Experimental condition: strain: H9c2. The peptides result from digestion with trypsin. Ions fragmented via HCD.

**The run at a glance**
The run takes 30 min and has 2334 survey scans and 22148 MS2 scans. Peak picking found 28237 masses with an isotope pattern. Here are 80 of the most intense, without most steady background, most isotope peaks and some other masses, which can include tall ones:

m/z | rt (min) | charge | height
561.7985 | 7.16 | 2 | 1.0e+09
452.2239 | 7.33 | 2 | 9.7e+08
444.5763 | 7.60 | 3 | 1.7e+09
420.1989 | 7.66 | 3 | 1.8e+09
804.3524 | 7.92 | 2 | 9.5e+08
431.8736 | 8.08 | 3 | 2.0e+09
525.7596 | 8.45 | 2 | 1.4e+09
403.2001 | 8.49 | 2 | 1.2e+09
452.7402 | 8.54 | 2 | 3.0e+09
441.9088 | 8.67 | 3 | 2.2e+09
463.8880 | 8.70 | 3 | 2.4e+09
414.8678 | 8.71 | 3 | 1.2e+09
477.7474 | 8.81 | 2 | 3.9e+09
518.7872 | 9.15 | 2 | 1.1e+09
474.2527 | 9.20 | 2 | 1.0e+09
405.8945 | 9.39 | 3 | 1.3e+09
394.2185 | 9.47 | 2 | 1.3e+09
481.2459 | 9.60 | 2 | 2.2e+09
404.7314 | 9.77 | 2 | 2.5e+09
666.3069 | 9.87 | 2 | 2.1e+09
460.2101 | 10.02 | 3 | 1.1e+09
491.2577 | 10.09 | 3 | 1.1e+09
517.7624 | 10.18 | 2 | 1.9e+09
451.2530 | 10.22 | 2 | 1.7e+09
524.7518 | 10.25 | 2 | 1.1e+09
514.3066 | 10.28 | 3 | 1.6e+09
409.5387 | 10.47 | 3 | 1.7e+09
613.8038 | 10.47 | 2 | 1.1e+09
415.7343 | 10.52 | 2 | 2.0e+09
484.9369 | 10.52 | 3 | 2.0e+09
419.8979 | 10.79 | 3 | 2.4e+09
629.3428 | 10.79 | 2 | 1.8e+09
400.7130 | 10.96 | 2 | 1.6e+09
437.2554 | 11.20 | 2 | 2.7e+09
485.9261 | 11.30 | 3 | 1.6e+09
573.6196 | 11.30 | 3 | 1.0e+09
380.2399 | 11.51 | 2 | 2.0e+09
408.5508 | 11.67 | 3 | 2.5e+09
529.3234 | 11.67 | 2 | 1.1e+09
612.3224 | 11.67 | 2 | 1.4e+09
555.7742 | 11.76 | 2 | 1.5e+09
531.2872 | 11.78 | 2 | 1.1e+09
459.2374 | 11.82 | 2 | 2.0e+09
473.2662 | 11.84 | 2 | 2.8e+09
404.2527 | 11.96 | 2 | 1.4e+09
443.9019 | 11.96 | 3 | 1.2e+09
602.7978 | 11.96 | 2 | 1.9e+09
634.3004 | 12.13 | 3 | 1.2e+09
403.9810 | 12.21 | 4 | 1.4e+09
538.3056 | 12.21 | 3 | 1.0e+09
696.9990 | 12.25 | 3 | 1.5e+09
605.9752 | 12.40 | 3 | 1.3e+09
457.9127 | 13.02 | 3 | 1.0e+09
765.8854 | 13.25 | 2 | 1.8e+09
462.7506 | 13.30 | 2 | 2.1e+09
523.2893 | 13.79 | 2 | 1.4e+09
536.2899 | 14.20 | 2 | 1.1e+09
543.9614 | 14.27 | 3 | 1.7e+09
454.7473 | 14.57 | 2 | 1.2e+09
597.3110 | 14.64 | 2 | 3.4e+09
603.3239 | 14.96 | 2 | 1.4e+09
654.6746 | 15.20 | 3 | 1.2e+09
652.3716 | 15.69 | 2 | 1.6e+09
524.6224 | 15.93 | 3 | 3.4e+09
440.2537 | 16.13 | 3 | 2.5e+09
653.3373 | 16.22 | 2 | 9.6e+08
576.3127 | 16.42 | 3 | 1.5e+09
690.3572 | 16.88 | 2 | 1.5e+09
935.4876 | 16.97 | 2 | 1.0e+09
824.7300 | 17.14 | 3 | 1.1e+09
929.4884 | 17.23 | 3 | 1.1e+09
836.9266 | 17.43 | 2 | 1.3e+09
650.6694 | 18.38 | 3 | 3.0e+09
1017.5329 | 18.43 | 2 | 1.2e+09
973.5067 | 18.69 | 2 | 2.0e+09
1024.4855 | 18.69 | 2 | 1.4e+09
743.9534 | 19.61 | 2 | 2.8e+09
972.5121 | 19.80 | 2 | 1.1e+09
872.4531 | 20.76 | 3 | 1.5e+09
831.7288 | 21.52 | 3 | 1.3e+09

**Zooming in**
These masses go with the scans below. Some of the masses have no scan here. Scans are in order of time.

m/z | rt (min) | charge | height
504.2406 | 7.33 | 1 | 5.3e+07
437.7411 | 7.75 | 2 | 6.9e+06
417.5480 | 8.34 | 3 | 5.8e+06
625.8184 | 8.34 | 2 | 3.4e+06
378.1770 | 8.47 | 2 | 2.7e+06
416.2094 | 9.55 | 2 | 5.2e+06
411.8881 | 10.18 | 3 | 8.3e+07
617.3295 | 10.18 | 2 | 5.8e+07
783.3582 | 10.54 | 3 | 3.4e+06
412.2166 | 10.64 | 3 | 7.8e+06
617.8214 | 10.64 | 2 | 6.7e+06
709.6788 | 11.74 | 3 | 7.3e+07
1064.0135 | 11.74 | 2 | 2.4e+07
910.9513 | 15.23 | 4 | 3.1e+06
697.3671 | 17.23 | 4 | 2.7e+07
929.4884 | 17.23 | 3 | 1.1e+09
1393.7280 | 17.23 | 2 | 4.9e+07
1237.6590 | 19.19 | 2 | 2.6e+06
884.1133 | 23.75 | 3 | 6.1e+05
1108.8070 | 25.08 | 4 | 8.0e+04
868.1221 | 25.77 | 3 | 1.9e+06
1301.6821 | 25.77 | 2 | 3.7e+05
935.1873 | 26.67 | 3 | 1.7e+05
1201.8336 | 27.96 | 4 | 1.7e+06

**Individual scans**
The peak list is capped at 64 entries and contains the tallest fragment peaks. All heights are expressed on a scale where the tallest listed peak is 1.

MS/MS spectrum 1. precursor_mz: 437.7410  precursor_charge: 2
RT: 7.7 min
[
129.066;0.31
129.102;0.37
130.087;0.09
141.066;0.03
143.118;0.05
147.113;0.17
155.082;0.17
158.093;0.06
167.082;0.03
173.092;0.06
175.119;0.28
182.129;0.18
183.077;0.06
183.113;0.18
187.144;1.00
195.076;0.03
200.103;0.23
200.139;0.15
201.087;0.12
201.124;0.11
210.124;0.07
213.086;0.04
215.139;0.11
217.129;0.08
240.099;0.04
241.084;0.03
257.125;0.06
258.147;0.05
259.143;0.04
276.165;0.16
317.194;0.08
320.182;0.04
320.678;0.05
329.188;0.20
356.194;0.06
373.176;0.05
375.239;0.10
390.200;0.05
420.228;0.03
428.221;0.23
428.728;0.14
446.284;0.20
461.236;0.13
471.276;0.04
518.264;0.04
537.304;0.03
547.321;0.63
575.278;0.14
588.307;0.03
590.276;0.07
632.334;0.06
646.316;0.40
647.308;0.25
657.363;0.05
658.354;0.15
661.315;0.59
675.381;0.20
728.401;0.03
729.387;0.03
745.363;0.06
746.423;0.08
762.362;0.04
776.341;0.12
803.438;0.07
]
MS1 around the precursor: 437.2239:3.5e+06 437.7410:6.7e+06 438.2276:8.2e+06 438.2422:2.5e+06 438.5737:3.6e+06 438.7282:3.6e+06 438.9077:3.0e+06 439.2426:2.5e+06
Candidate sequences: {"AGAQTAVTR": "very strong, 99%"}
Interpreted peaks: b2 = 129.066; y1-NH3 = 158.093; y1 = 175.119; b3 = 200.103; internal-GAQ = 257.125; y2-NH3 = 259.143; y2 = 276.165; y6-H2O++ = 329.188; y3 = 375.239; y5 = 547.321; y6-H2O = 657.363; y6-NH3 = 658.354; y6 = 675.381; y7-H2O = 728.401; y7-NH3 = 729.387; y7 = 746.423; y8 = 803.438

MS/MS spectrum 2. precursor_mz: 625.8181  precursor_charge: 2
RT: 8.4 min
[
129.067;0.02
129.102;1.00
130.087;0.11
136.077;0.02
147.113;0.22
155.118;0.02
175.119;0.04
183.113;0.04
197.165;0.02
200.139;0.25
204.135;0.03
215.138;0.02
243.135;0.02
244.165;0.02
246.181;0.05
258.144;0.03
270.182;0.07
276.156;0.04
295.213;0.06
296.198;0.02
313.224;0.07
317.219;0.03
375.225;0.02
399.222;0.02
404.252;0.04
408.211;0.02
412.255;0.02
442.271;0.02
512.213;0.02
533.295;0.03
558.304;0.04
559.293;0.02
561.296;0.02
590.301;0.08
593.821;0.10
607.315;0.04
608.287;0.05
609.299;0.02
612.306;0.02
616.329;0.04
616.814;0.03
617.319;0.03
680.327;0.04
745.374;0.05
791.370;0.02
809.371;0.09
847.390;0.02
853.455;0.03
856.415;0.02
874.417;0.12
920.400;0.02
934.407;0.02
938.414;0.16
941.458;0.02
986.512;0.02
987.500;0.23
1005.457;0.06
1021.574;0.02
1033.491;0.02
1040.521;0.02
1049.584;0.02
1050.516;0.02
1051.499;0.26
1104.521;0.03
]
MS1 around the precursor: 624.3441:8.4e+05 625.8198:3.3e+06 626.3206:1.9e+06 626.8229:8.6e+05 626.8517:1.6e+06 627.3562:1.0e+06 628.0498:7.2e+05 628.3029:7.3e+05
Candidate sequences: {"AKLQ[Deamidated]EM[Oxidation]ESAVK": "very strong, 99%"}
Interpreted peaks: y1-H2O = 129.102; y1-NH3 = 130.087; y1 = 147.113; b2-NH3 = 183.113; b2 = 200.139; internal-LQ[Deamidated]-CO = 215.138; internal-LQ[Deamidated] = 243.135; y2 = 246.181; y5-H2O++ = 258.144; b3-H2O = 295.213; b3-NH3 = 296.198; b3 = 313.224; y3 = 317.219; y4 = 404.252; b4 = 442.271; y5 = 533.295; y10-CH4SO++ = 558.304; y10++ = 590.301; p-CH4SO++ = 593.821; y6-CH4SO = 616.329; p-H2O++ = 616.814; p-H2O++ isotope = 617.319; y6 = 680.327; y7-CH4SO = 745.374; y7 = 809.371; b7 = 847.390; y8-CH4SO = 874.417; y8-H2O = 920.400; y8 = 938.414; b9-CH4SO = 941.458; y9-CH4SO = 987.500; b9 = 1005.457; y9-H2O = 1033.491; b10-CH4SO = 1040.521; y9 = 1051.499; b10 = 1104.521

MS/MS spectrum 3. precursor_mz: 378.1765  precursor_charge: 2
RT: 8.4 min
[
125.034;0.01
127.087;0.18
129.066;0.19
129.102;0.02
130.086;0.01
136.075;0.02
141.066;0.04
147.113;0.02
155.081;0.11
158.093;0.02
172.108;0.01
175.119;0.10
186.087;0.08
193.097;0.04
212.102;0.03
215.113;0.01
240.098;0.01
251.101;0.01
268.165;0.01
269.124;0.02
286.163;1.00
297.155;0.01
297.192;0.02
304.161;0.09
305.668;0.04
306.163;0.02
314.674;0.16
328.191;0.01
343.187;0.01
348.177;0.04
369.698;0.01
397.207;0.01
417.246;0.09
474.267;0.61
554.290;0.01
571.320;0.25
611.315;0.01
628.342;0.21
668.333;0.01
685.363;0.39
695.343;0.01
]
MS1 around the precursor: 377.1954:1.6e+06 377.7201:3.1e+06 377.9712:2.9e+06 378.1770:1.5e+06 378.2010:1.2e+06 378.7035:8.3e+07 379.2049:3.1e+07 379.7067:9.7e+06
Candidate sequences: no reliable match

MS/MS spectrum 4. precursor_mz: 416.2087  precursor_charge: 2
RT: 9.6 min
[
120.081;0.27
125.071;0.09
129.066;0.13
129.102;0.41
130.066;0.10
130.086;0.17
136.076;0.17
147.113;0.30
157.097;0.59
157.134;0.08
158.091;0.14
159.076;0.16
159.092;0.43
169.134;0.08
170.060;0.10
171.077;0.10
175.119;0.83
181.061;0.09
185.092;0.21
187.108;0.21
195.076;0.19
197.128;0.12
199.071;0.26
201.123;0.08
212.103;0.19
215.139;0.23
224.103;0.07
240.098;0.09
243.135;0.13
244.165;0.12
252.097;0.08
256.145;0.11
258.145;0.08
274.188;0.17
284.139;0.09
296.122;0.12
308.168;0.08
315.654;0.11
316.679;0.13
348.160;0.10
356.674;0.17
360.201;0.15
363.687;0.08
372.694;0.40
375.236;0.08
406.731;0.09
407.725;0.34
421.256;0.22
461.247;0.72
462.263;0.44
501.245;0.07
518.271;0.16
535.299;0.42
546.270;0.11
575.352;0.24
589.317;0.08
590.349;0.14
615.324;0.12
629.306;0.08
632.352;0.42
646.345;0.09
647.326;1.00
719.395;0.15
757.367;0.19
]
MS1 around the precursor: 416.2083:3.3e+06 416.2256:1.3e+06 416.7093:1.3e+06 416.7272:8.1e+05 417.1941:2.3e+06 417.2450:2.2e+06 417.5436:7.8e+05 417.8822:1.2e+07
Candidate sequences: {"SPWTQGR": "very strong, 98%"}
Interpreted peaks: a2 = 157.097; y1-NH3 = 158.091; immonium W = 159.092; y1 = 175.119; b2 = 185.092; y5-NH3++ = 315.654; y3 = 360.201; y6-H2O++ = 363.687; y6++ = 372.694; y4 = 461.247; y5 = 647.326

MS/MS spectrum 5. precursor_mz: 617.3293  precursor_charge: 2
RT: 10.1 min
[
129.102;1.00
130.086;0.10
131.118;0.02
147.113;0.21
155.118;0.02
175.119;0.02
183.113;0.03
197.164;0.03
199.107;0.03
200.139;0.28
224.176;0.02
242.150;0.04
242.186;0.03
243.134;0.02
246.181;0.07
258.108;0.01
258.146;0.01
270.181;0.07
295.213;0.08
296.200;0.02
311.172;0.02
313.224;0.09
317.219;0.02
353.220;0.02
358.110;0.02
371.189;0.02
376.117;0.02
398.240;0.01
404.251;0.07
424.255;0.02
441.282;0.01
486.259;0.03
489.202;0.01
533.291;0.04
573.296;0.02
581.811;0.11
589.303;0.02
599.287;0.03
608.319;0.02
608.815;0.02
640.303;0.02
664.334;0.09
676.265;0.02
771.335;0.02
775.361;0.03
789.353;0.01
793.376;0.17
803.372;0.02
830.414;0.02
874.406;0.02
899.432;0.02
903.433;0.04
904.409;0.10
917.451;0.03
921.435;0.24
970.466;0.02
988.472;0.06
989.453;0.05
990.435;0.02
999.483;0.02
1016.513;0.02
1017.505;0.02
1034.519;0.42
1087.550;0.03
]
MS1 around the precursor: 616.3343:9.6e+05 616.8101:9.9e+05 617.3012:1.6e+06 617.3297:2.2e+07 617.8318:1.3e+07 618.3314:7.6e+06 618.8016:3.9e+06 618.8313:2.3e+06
Relative to scan 2, this peptide measures about 16.98 Da lighter. The peaks in common include scan 2's b2, b3, y1, y2, y3, y4 and y5. Moved by the same mass: scan 2's b7 to 830.414, b9 to 988.472, b10 to 1087.550, y8 to 921.435, y9 to 1034.519.
Candidate sequences: {"AKLQEMESAVK": "very strong, 99%"}
Interpreted peaks: y1-H2O = 129.102; y1-NH3 = 130.086; y1 = 147.113; b2-NH3 = 183.113; b2 = 200.139; internal-LQ = 242.150; internal-KL = 242.186; y2 = 246.181; internal-QE = 258.108; y5-H2O++ = 258.146; b3-H2O = 295.213; b3-NH3 = 296.200; b3 = 313.224; y3 = 317.219; y4 = 404.251; b4-NH3 = 424.255; b4 = 441.282; y5 = 533.291; y10-NH3++ = 573.296; y10++ = 581.811; p-H2O++ = 608.319; p-NH3++ = 608.815; y6 = 664.334; y7-H2O = 775.361; y7 = 793.376; b7 = 830.414; b8-H2O = 899.432; y8-H2O = 903.433; y8-NH3 = 904.409; y8 = 921.435; b9-H2O = 970.466; b9 = 988.472; y9-H2O = 1016.513; y9 = 1034.519; b10 = 1087.550

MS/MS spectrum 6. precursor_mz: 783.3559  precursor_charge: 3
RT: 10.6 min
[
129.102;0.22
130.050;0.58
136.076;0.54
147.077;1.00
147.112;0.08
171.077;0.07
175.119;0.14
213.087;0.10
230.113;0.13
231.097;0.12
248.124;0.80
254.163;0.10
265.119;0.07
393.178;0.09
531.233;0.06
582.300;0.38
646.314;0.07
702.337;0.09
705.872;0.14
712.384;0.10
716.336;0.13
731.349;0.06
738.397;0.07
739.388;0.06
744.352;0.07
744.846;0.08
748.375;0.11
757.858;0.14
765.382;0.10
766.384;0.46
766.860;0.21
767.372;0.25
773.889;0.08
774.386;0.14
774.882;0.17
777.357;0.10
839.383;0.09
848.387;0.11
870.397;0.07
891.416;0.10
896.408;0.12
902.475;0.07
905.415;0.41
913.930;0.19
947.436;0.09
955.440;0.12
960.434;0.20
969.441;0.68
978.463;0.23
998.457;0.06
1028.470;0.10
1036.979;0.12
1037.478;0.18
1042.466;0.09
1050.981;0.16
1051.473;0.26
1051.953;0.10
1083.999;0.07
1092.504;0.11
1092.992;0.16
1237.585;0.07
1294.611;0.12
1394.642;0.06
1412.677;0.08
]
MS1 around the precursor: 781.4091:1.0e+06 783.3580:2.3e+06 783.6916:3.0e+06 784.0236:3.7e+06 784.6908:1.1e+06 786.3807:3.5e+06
Candidate sequences: {"RPGAAEPSPDGTTGHTYNQYTQ": "very strong, 99%"}
Interpreted peaks: y1-NH3 = 130.050; immonium Y = 136.076; y1 = 147.077; internal-PD = 213.087; y2-H2O = 230.113; y2-NH3 = 231.097; y2 = 248.124; b2 = 254.163; internal-TY = 265.119; y3-H2O = 393.178; b6 = 582.300; b15++ = 716.336; b8-H2O = 748.375; b16-H2O++ = 757.858; b8 = 766.384; b16++ = 766.860; p-H2O+++ = 777.357; b17-H2O++ = 839.383; b17++ = 848.387; b18-H2O++ = 896.408; b18++ = 905.415; b19-H2O++ = 960.434; b19++ = 969.441; b10 = 978.463; b20-NH3++ = 1042.466; b20++ = 1050.981; b21-H2O++ = 1092.504; b21-NH3++ = 1092.992; b13 = 1237.585; b14 = 1294.611

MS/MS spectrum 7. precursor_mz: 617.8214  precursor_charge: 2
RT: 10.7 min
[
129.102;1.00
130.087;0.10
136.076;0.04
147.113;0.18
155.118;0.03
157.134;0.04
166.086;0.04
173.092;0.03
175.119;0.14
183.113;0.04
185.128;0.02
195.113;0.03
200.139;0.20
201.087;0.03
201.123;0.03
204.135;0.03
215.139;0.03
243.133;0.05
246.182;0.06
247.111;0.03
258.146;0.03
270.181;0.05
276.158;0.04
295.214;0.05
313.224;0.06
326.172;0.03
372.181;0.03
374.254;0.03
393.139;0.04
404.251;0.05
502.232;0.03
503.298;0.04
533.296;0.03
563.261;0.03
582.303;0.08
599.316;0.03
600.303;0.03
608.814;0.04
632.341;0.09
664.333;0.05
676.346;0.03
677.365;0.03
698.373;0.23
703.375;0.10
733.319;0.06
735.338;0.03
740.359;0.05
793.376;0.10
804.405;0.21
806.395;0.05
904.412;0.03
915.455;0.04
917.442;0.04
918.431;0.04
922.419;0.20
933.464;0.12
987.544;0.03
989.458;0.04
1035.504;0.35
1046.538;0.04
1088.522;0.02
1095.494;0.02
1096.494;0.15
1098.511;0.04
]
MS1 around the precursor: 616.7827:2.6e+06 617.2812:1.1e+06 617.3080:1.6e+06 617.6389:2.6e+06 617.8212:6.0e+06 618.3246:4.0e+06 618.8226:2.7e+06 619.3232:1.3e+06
Against scan 5, this peptide measures about 0.98 Da heavier. Shared peaks include that scan's b2, b3, y1, y2, y4, y5, y6 and y7. Moved by the same mass, divided by the ion's charge: scan 5's b9 to 989.458, b10 to 1088.522, y8 to 922.419, y9 to 1035.504, y10++ to 582.303.
Candidate sequences: {"AKLQ[Deamidated]EMESAVK": "very strong, 99%"}
Interpreted peaks: y1-H2O = 129.102; y1-NH3 = 130.087; y1 = 147.113; b2-NH3 = 183.113; b2 = 200.139; y2 = 246.182; y5-H2O++ = 258.146; b3-H2O = 295.214; b3 = 313.224; y4 = 404.251; y5 = 533.296; y10++ = 582.303; p-H2O++ = 608.814; y6 = 664.333; y7 = 793.376; y8-H2O = 904.412; b8 = 918.431; y8 = 922.419; b9 = 989.458; y9 = 1035.504; b10 = 1088.522

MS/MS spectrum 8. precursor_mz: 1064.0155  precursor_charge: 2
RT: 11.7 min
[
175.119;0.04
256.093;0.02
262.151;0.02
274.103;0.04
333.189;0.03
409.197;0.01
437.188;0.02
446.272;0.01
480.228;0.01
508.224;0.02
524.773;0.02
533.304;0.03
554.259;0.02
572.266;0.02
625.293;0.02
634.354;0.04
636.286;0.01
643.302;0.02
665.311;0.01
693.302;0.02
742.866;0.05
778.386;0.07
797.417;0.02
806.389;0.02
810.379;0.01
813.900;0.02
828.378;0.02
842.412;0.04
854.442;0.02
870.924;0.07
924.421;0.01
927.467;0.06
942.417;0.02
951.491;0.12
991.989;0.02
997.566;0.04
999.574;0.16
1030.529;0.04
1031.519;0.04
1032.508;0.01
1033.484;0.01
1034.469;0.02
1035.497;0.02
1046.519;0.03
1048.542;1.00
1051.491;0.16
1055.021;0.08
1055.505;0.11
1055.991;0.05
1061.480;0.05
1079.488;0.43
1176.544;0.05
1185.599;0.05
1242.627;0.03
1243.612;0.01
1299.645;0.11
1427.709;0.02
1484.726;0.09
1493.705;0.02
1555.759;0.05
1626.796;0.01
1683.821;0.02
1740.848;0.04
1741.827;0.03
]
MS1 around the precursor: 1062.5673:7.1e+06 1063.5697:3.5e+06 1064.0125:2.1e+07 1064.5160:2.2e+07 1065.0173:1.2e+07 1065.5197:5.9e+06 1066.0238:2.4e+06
Candidate sequences: {"GSELGGAAGQGGHPPGYTSLASR": "very strong, 99%"}
Interpreted peaks: y1 = 175.119; b3-H2O = 256.093; y2 = 262.151; b3 = 274.103; y3 = 333.189; y4 = 446.272; y5 = 533.304; b7-H2O = 554.259; b7 = 572.266; b8-H2O = 625.293; y6 = 634.354; b8 = 643.302; y15++ = 742.866; y16++ = 778.386; y7 = 797.417; b10-H2O = 810.379; y17++ = 813.900; b10 = 828.378; y18++ = 842.412; y8 = 854.442; y19++ = 870.924; b12-H2O = 924.421; y20++ = 927.467; b12 = 942.417; y9 = 951.491; y21++ = 991.989; y10-H2O = 1030.529; y10-NH3 = 1031.519; y22++ = 1035.497; y10 = 1048.542; a13 = 1051.491; p-H2O++ = 1055.021; p-NH3++ = 1055.505; b13-H2O = 1061.480; b13 = 1079.488; b14 = 1176.544; y11 = 1185.599; y12 = 1242.627; y13 = 1299.645; y14 = 1427.709; y15 = 1484.726; y16 = 1555.759; y17 = 1626.796; y18 = 1683.821; y19 = 1740.848

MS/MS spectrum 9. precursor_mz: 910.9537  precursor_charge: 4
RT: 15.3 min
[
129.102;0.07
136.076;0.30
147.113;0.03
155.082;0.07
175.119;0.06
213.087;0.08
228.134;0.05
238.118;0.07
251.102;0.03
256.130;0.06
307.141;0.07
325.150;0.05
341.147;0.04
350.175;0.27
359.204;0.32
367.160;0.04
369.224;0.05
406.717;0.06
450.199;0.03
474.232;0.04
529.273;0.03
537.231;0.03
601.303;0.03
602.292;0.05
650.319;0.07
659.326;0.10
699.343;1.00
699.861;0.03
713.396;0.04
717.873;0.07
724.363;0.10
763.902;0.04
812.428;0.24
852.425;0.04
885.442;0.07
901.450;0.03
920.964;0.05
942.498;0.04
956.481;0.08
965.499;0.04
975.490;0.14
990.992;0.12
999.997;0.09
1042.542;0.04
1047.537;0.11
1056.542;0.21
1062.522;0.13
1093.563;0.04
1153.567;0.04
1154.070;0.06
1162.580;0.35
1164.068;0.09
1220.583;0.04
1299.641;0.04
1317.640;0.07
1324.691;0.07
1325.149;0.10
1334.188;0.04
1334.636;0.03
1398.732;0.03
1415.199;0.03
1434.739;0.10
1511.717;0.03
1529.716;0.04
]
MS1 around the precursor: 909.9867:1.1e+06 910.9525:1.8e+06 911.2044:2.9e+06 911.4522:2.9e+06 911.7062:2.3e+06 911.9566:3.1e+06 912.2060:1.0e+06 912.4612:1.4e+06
Candidate sequences: {"KREDAITQQNTIQNEAASLPDPGTSYLPQDPSR": "very strong, 99%"}
Interpreted peaks: immonium Y = 136.076; internal-PG = 155.082; y1 = 175.119; internal-PD = 213.087; internal-PGT-H2O = 238.118; internal-SY = 251.102; internal-PGT = 256.130; internal-PQD = 341.147; y6++ = 350.175; y3 = 359.204; internal-PDPG = 367.160; y7++ = 406.717; y4 = 474.232; b4 = 529.273; y5 = 602.292; y12-H2O++ = 650.319; y12++ = 659.326; y6 = 699.343; b6 = 713.396; b13++ = 763.902; y7 = 812.428; b15++ = 885.442; b16++ = 920.964; b8 = 942.498; b17++ = 956.481; y8 = 975.490; b18-H2O++ = 990.992; b18++ = 999.997; b19-H2O++ = 1047.537; b19++ = 1056.542; y9 = 1062.522; b21-H2O++ = 1153.567; b21-NH3++ = 1154.070; b21++ = 1162.580; y11 = 1220.583; y12-H2O = 1299.641; y12 = 1317.640; b25-NH3++ = 1325.149; b12 = 1398.732; b26++ = 1415.199; y14-H2O = 1511.717; y14 = 1529.716

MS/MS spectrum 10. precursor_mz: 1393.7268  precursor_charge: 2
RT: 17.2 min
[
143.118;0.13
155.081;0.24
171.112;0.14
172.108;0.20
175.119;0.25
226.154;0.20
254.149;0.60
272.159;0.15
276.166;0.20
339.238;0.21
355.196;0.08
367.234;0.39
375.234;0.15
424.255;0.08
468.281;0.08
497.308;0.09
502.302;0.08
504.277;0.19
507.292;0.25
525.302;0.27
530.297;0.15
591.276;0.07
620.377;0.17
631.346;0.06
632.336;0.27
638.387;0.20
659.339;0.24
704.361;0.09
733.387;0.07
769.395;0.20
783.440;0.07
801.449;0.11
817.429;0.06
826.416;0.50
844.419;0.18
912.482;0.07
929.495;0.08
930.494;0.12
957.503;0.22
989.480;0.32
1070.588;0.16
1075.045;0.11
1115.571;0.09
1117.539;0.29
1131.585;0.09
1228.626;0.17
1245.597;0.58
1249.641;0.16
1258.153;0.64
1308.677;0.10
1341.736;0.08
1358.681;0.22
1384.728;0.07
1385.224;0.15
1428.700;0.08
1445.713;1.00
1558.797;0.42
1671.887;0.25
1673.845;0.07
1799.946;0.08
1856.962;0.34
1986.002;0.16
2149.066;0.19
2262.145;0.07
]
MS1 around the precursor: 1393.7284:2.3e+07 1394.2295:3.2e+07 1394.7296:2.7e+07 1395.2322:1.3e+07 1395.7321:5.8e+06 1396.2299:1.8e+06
Candidate sequences: {"GLTPGVIYEGQLISIQQYGHQEVTR": "very strong, 99%"}
Interpreted peaks: a2 = 143.118; internal-PG = 155.081; b2 = 171.112; y1 = 175.119; b3-H2O = 254.149; b3 = 272.159; y2 = 276.166; internal-TPGV = 355.196; internal-PGVI = 367.234; y3 = 375.234; a6 = 497.308; y4 = 504.277; b6-H2O = 507.292; b6 = 525.302; internal-PGVIY = 530.297; b7-H2O = 620.377; y5 = 632.336; b7 = 638.387; internal-PGVIYE = 659.339; y6 = 769.395; b8-H2O = 783.440; b8 = 801.449; y7 = 826.416; b9-H2O = 912.482; b9 = 930.494; y8 = 989.480; y18++ = 1075.045; b11 = 1115.571; y9 = 1117.539; y19++ = 1131.585; y10 = 1245.597; y22-NH3++ = 1249.641; y22++ = 1258.153; y23++ = 1308.677; b13 = 1341.736; y11 = 1358.681; p-H2O++ = 1384.728; p-NH3++ = 1385.224; y12 = 1445.713; y13 = 1558.797; y14 = 1671.887; y15 = 1799.946; y16 = 1856.962; y17 = 1986.002; y18 = 2149.066; y19 = 2262.145

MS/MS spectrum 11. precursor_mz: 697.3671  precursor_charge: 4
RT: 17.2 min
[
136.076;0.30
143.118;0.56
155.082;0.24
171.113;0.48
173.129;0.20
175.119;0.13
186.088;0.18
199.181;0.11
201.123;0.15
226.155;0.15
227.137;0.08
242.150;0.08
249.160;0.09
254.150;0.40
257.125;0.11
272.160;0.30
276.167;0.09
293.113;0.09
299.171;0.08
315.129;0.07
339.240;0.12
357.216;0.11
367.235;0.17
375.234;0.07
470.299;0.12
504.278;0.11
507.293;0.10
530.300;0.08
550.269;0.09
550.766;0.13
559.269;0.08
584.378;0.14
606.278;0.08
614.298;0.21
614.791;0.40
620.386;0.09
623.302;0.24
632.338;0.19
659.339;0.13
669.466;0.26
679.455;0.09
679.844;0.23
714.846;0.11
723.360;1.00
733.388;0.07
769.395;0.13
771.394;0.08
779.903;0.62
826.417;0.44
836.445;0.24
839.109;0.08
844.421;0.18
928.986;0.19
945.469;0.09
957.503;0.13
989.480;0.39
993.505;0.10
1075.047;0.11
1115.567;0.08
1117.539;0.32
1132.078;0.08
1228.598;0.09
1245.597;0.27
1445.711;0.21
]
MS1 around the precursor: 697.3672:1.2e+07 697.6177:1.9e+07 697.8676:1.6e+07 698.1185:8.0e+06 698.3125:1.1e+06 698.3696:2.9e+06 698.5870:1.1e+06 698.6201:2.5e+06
The same neutral mass as scan 10, in a different charge state and at about the same time. Recurring here: scan 10's y5, y6, y7, y8, y9, y10, y12 and y18++.
Candidate sequences: {"GLTPGVIYEGQLISIQQYGHQEVTR": "very strong, 99%"}
Interpreted peaks: immonium Y = 136.076; a2 = 143.118; internal-PG = 155.082; b2 = 171.113; internal-IS-CO = 173.129; y1 = 175.119; internal-GQ = 186.088; internal-IS = 201.123; internal-QL = 242.150; b3-H2O = 254.150; internal-QQ = 257.125; b3 = 272.160; y2 = 276.167; internal-YE = 293.113; internal-GQL = 299.171; internal-EGQ = 315.129; internal-PGVI = 367.235; y3 = 375.234; y4 = 504.278; b6-H2O = 507.293; internal-PGVIY = 530.300; y9-H2O++ = 550.269; y9++ = 559.269; y10-H2O++ = 614.298; y10-NH3++ = 614.791; y10++ = 623.302; y5 = 632.338; internal-PGVIYE = 659.339; y11++ = 679.844; y12-NH3++ = 714.846; y12++ = 723.360; y6 = 769.395; y13-NH3++ = 771.394; y13++ = 779.903; y7 = 826.417; y14++ = 836.445; y22+++ = 839.109; y16++ = 928.986; y8 = 989.480; y17++ = 993.505; y18++ = 1075.047; b11 = 1115.567; y9 = 1117.539; y10 = 1245.597; y12 = 1445.711

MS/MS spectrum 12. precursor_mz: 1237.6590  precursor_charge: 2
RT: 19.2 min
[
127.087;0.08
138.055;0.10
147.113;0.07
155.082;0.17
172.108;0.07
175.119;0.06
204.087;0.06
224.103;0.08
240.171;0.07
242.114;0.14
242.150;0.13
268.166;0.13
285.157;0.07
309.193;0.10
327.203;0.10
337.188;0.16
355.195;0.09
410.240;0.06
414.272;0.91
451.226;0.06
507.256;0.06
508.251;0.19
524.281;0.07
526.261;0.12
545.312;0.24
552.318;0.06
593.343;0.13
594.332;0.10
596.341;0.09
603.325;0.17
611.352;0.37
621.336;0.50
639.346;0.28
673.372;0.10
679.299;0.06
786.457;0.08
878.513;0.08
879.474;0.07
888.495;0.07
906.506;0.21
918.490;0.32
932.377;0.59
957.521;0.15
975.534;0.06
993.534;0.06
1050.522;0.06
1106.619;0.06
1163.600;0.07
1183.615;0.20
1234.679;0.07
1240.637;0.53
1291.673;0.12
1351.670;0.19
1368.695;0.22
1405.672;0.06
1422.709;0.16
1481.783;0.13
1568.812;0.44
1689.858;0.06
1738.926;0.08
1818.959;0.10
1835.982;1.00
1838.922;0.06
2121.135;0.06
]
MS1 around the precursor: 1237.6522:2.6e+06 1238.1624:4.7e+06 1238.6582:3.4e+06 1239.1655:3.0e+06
Candidate sequences: {"GPSIGGGLPGISIQGPEGNLQMPGIK": "very strong, 99%"}
Interpreted peaks: a2 = 127.087; y1 = 147.113; b2 = 155.082; b3-H2O = 224.103; b3 = 242.114; internal-IQ = 242.150; internal-GLP = 268.166; internal-GNL = 285.157; a4 = 327.203; b4-H2O = 337.188; b4 = 355.195; y4 = 414.272; b6-H2O = 451.226; b7-H2O = 508.251; b7 = 526.261; y5 = 545.312; internal-PGISIQ = 596.341; a8 = 611.352; b8-H2O = 621.336; b8 = 639.346; y6 = 673.372; y7 = 786.457; a11 = 878.513; b11-H2O = 888.495; b11 = 906.506; y18++ = 918.490; y9 = 957.521; b12-H2O = 975.534; b12 = 993.534; b13 = 1106.619; y11 = 1183.615; b14 = 1234.679; y12 = 1240.637; y13-NH3 = 1351.670; y13 = 1368.695; y14 = 1481.783; y15 = 1568.812; y17 = 1738.926; y18-NH3 = 1818.959; y18 = 1835.982

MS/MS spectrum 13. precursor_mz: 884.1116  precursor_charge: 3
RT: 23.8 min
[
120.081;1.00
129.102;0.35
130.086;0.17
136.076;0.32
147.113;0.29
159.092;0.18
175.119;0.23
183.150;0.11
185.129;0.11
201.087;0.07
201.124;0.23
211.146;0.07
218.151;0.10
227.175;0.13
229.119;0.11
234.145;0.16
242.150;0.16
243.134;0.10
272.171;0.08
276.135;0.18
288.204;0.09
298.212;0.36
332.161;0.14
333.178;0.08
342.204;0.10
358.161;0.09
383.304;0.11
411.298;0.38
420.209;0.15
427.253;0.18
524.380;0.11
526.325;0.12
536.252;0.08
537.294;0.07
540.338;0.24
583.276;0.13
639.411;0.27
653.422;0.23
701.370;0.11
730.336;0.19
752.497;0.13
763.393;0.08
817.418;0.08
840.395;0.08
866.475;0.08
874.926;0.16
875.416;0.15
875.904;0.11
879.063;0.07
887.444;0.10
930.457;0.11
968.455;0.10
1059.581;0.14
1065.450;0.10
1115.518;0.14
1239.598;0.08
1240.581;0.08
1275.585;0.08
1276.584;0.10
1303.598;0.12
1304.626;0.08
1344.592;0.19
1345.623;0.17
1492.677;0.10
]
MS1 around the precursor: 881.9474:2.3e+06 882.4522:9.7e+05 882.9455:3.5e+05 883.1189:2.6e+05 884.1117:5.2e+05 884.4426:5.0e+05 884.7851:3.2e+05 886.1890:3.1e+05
Candidate sequences: {"YSVWIGGSILASLSTFQQM[Oxidation]W[Dioxidation]ISK": "weak, 40%", "other": "weak, 60%"}
Interpreted peaks: immonium F = 120.081; y1-H2O = 129.102; y1-NH3 = 130.086; immonium Y = 136.076; y1 = 147.113; immonium W = 159.092; y2 = 234.145; internal-ILA = 298.212; b3-H2O = 332.161; b4 = 536.252; y6 = 840.395; y7 = 968.455; y8 = 1115.518; y10-CH4SO = 1239.598; y10 = 1303.598

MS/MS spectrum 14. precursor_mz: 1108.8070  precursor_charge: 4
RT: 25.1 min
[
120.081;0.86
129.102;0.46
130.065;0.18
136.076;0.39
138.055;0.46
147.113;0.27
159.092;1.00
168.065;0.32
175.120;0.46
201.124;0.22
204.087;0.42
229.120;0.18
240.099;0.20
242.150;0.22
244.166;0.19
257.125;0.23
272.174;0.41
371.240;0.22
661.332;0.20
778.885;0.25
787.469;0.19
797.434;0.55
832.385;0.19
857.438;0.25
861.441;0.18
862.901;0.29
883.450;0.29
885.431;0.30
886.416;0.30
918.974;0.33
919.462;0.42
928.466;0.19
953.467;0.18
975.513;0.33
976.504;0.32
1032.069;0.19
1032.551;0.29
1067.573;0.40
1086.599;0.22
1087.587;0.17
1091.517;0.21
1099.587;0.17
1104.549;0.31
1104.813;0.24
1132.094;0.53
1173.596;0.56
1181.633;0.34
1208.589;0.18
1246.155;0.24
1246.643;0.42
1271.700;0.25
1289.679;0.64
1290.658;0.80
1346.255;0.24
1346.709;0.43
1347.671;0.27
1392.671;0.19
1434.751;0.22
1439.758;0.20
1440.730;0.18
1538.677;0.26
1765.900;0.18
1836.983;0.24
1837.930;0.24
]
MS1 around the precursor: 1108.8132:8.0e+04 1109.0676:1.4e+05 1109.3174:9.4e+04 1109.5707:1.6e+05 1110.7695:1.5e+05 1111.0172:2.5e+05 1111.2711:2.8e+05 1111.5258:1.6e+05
Candidate sequences: {"QQNFNTGIKDFDFWLSEVEALLASEDYGKDLASVNNLLK": "strong, 90%"}
Interpreted peaks: immonium F = 120.081; y1-H2O = 129.102; immonium Y = 136.076; y1 = 147.113; immonium W = 159.092; internal-LS = 201.124; internal-EV = 229.120; b2-NH3 = 240.099; y4++ = 244.166; b2 = 257.125; y7 = 787.469; b14-NH3++ = 862.901; y16++ = 883.450; b8-H2O = 885.431; b8-NH3 = 886.416; y17++ = 918.974; y18++ = 975.513; y19++ = 1032.069; y20++ = 1067.573; p-NH3++++ = 1104.549; y21++ = 1132.094; y22++ = 1181.633; y23++ = 1246.155; y24++ = 1289.679; b13-NH3 = 1538.677; y16 = 1765.900

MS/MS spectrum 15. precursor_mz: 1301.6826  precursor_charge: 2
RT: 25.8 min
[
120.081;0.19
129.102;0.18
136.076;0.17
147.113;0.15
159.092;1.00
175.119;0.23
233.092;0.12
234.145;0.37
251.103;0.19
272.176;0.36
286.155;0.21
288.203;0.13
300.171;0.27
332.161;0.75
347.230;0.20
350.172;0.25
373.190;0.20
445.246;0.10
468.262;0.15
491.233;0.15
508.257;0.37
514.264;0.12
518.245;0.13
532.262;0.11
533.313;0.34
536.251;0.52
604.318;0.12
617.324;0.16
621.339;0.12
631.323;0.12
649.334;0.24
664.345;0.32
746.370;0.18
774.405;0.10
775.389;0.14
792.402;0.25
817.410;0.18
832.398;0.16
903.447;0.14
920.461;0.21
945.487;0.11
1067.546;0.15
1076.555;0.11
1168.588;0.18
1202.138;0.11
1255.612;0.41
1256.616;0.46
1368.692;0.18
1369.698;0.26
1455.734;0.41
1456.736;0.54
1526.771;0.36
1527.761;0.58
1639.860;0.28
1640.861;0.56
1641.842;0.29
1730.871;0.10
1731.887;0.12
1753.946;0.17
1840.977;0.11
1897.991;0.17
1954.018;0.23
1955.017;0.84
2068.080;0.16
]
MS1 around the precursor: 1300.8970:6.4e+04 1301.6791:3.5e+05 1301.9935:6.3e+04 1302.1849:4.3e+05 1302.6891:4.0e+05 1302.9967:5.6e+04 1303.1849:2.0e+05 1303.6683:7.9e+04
Candidate sequences: {"YSVWIGGSILASLSTFQQMWISK": "strong, 90%"}
Interpreted peaks: immonium F = 120.081; y1-H2O = 129.102; immonium Y = 136.076; y1 = 147.113; immonium W = 159.092; b2-H2O = 233.092; y2 = 234.145; b2 = 251.103; internal-WI-CO = 272.176; internal-VW = 286.155; internal-WI = 300.171; b3-H2O = 332.161; y3 = 347.230; b3 = 350.172; internal-SVW = 373.190; a4 = 508.257; b4-H2O = 518.245; y4 = 533.313; b4 = 536.251; a5 = 621.339; b5-H2O = 631.323; b5 = 649.334; y5 = 664.345; y6-H2O = 774.405; y6-NH3 = 775.389; y6 = 792.402; b8-H2O = 832.398; y7-NH3 = 903.447; y7 = 920.461; b9-H2O = 945.487; y8 = 1067.546; y9 = 1168.588; y10 = 1255.612; y10 isotope = 1256.616; y11 = 1368.692; y11 isotope = 1369.698; y12 = 1455.734; y12 isotope = 1456.736; y13 = 1526.771; y14 = 1639.860; y18 = 1954.018

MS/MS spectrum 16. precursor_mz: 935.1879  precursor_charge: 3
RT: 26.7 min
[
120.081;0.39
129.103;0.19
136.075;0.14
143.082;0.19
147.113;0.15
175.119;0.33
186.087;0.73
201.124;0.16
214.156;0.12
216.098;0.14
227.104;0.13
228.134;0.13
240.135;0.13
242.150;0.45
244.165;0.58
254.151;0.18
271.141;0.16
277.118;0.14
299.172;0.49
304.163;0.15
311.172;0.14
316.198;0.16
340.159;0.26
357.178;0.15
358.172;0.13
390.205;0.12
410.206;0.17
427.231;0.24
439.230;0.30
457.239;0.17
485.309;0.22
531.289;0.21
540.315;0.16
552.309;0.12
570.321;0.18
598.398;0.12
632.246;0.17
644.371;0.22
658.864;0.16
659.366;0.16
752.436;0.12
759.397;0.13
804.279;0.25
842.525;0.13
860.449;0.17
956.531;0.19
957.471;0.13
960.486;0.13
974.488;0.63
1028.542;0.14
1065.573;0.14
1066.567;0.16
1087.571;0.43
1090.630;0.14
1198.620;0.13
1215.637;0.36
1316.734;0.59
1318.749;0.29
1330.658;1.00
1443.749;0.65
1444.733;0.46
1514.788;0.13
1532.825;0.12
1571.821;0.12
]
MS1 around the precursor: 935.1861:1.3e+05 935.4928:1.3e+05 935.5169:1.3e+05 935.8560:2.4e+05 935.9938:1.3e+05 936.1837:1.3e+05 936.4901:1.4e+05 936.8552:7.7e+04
Candidate sequences: {"AAQSVLISLFELNTPEFTMLLGALPK": "strong, 90%"}
Interpreted peaks: immonium F = 120.081; y1-H2O = 129.103; b2 = 143.082; y1 = 147.113; internal-LGA = 242.150; y2 = 244.165; b3 = 271.141; b4-H2O = 340.159; internal-ELN = 357.178; b4 = 358.172; internal-LFE = 390.205; b5-H2O = 439.230; b5 = 457.239; y5 = 485.309; b6-H2O = 552.309; b6 = 570.321; y6 = 598.398; y12++ = 658.864; y12++ isotope = 659.366; b8-H2O = 752.436; y8 = 842.525; y10 = 1090.630; y12 = 1316.734; y14-NH3 = 1514.788
Probable co-eluting peptide: ANLQIDQINTDLNLER, 2+, precursor 935.49. Ions: y1 = 175.119; b2 = 186.087; b3 = 299.172; y2 = 304.163; b4 = 427.231; y4 = 531.289; b5 = 540.315; y5 = 644.371; y6 = 759.397; y7 = 860.449; y8 = 974.488; y9 = 1087.571; y10 = 1215.637; y11 = 1330.658; y12 = 1443.749

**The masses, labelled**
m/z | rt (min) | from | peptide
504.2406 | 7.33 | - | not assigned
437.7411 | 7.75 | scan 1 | AGAQTAVTR
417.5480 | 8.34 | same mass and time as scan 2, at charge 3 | AKLQ[Deamidated]EM[Oxidation]ESAVK
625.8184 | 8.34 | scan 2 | AKLQ[Deamidated]EM[Oxidation]ESAVK
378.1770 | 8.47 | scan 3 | not assigned
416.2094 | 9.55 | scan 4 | SPWTQGR
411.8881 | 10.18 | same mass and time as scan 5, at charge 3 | AKLQEMESAVK
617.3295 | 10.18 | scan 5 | AKLQEMESAVK
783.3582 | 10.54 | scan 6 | RPGAAEPSPDGTTGHTYNQYTQ
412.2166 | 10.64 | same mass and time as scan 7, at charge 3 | AKLQ[Deamidated]EMESAVK
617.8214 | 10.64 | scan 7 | AKLQ[Deamidated]EMESAVK
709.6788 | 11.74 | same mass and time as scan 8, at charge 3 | GSELGGAAGQGGHPPGYTSLASR
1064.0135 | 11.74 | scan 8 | GSELGGAAGQGGHPPGYTSLASR
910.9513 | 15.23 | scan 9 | KREDAITQQNTIQNEAASLPDPGTSYLPQDPSR
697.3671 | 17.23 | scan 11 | GLTPGVIYEGQLISIQQYGHQEVTR
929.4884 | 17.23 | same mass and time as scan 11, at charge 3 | GLTPGVIYEGQLISIQQYGHQEVTR
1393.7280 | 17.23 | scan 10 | GLTPGVIYEGQLISIQQYGHQEVTR
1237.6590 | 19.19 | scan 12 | GPSIGGGLPGISIQGPEGNLQMPGIK
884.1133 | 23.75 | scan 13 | YSVWIGGSILASLSTFQQM[Oxidation]W[Dioxidation]ISK (only a guess)
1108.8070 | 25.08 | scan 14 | QQNFNTGIKDFDFWLSEVEALLASEDYGKDLASVNNLLK
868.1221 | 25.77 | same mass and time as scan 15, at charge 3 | YSVWIGGSILASLSTFQQMWISK
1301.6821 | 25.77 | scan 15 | YSVWIGGSILASLSTFQQMWISK
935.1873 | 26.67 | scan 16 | AAQSVLISLFELNTPEFTMLLGALPK
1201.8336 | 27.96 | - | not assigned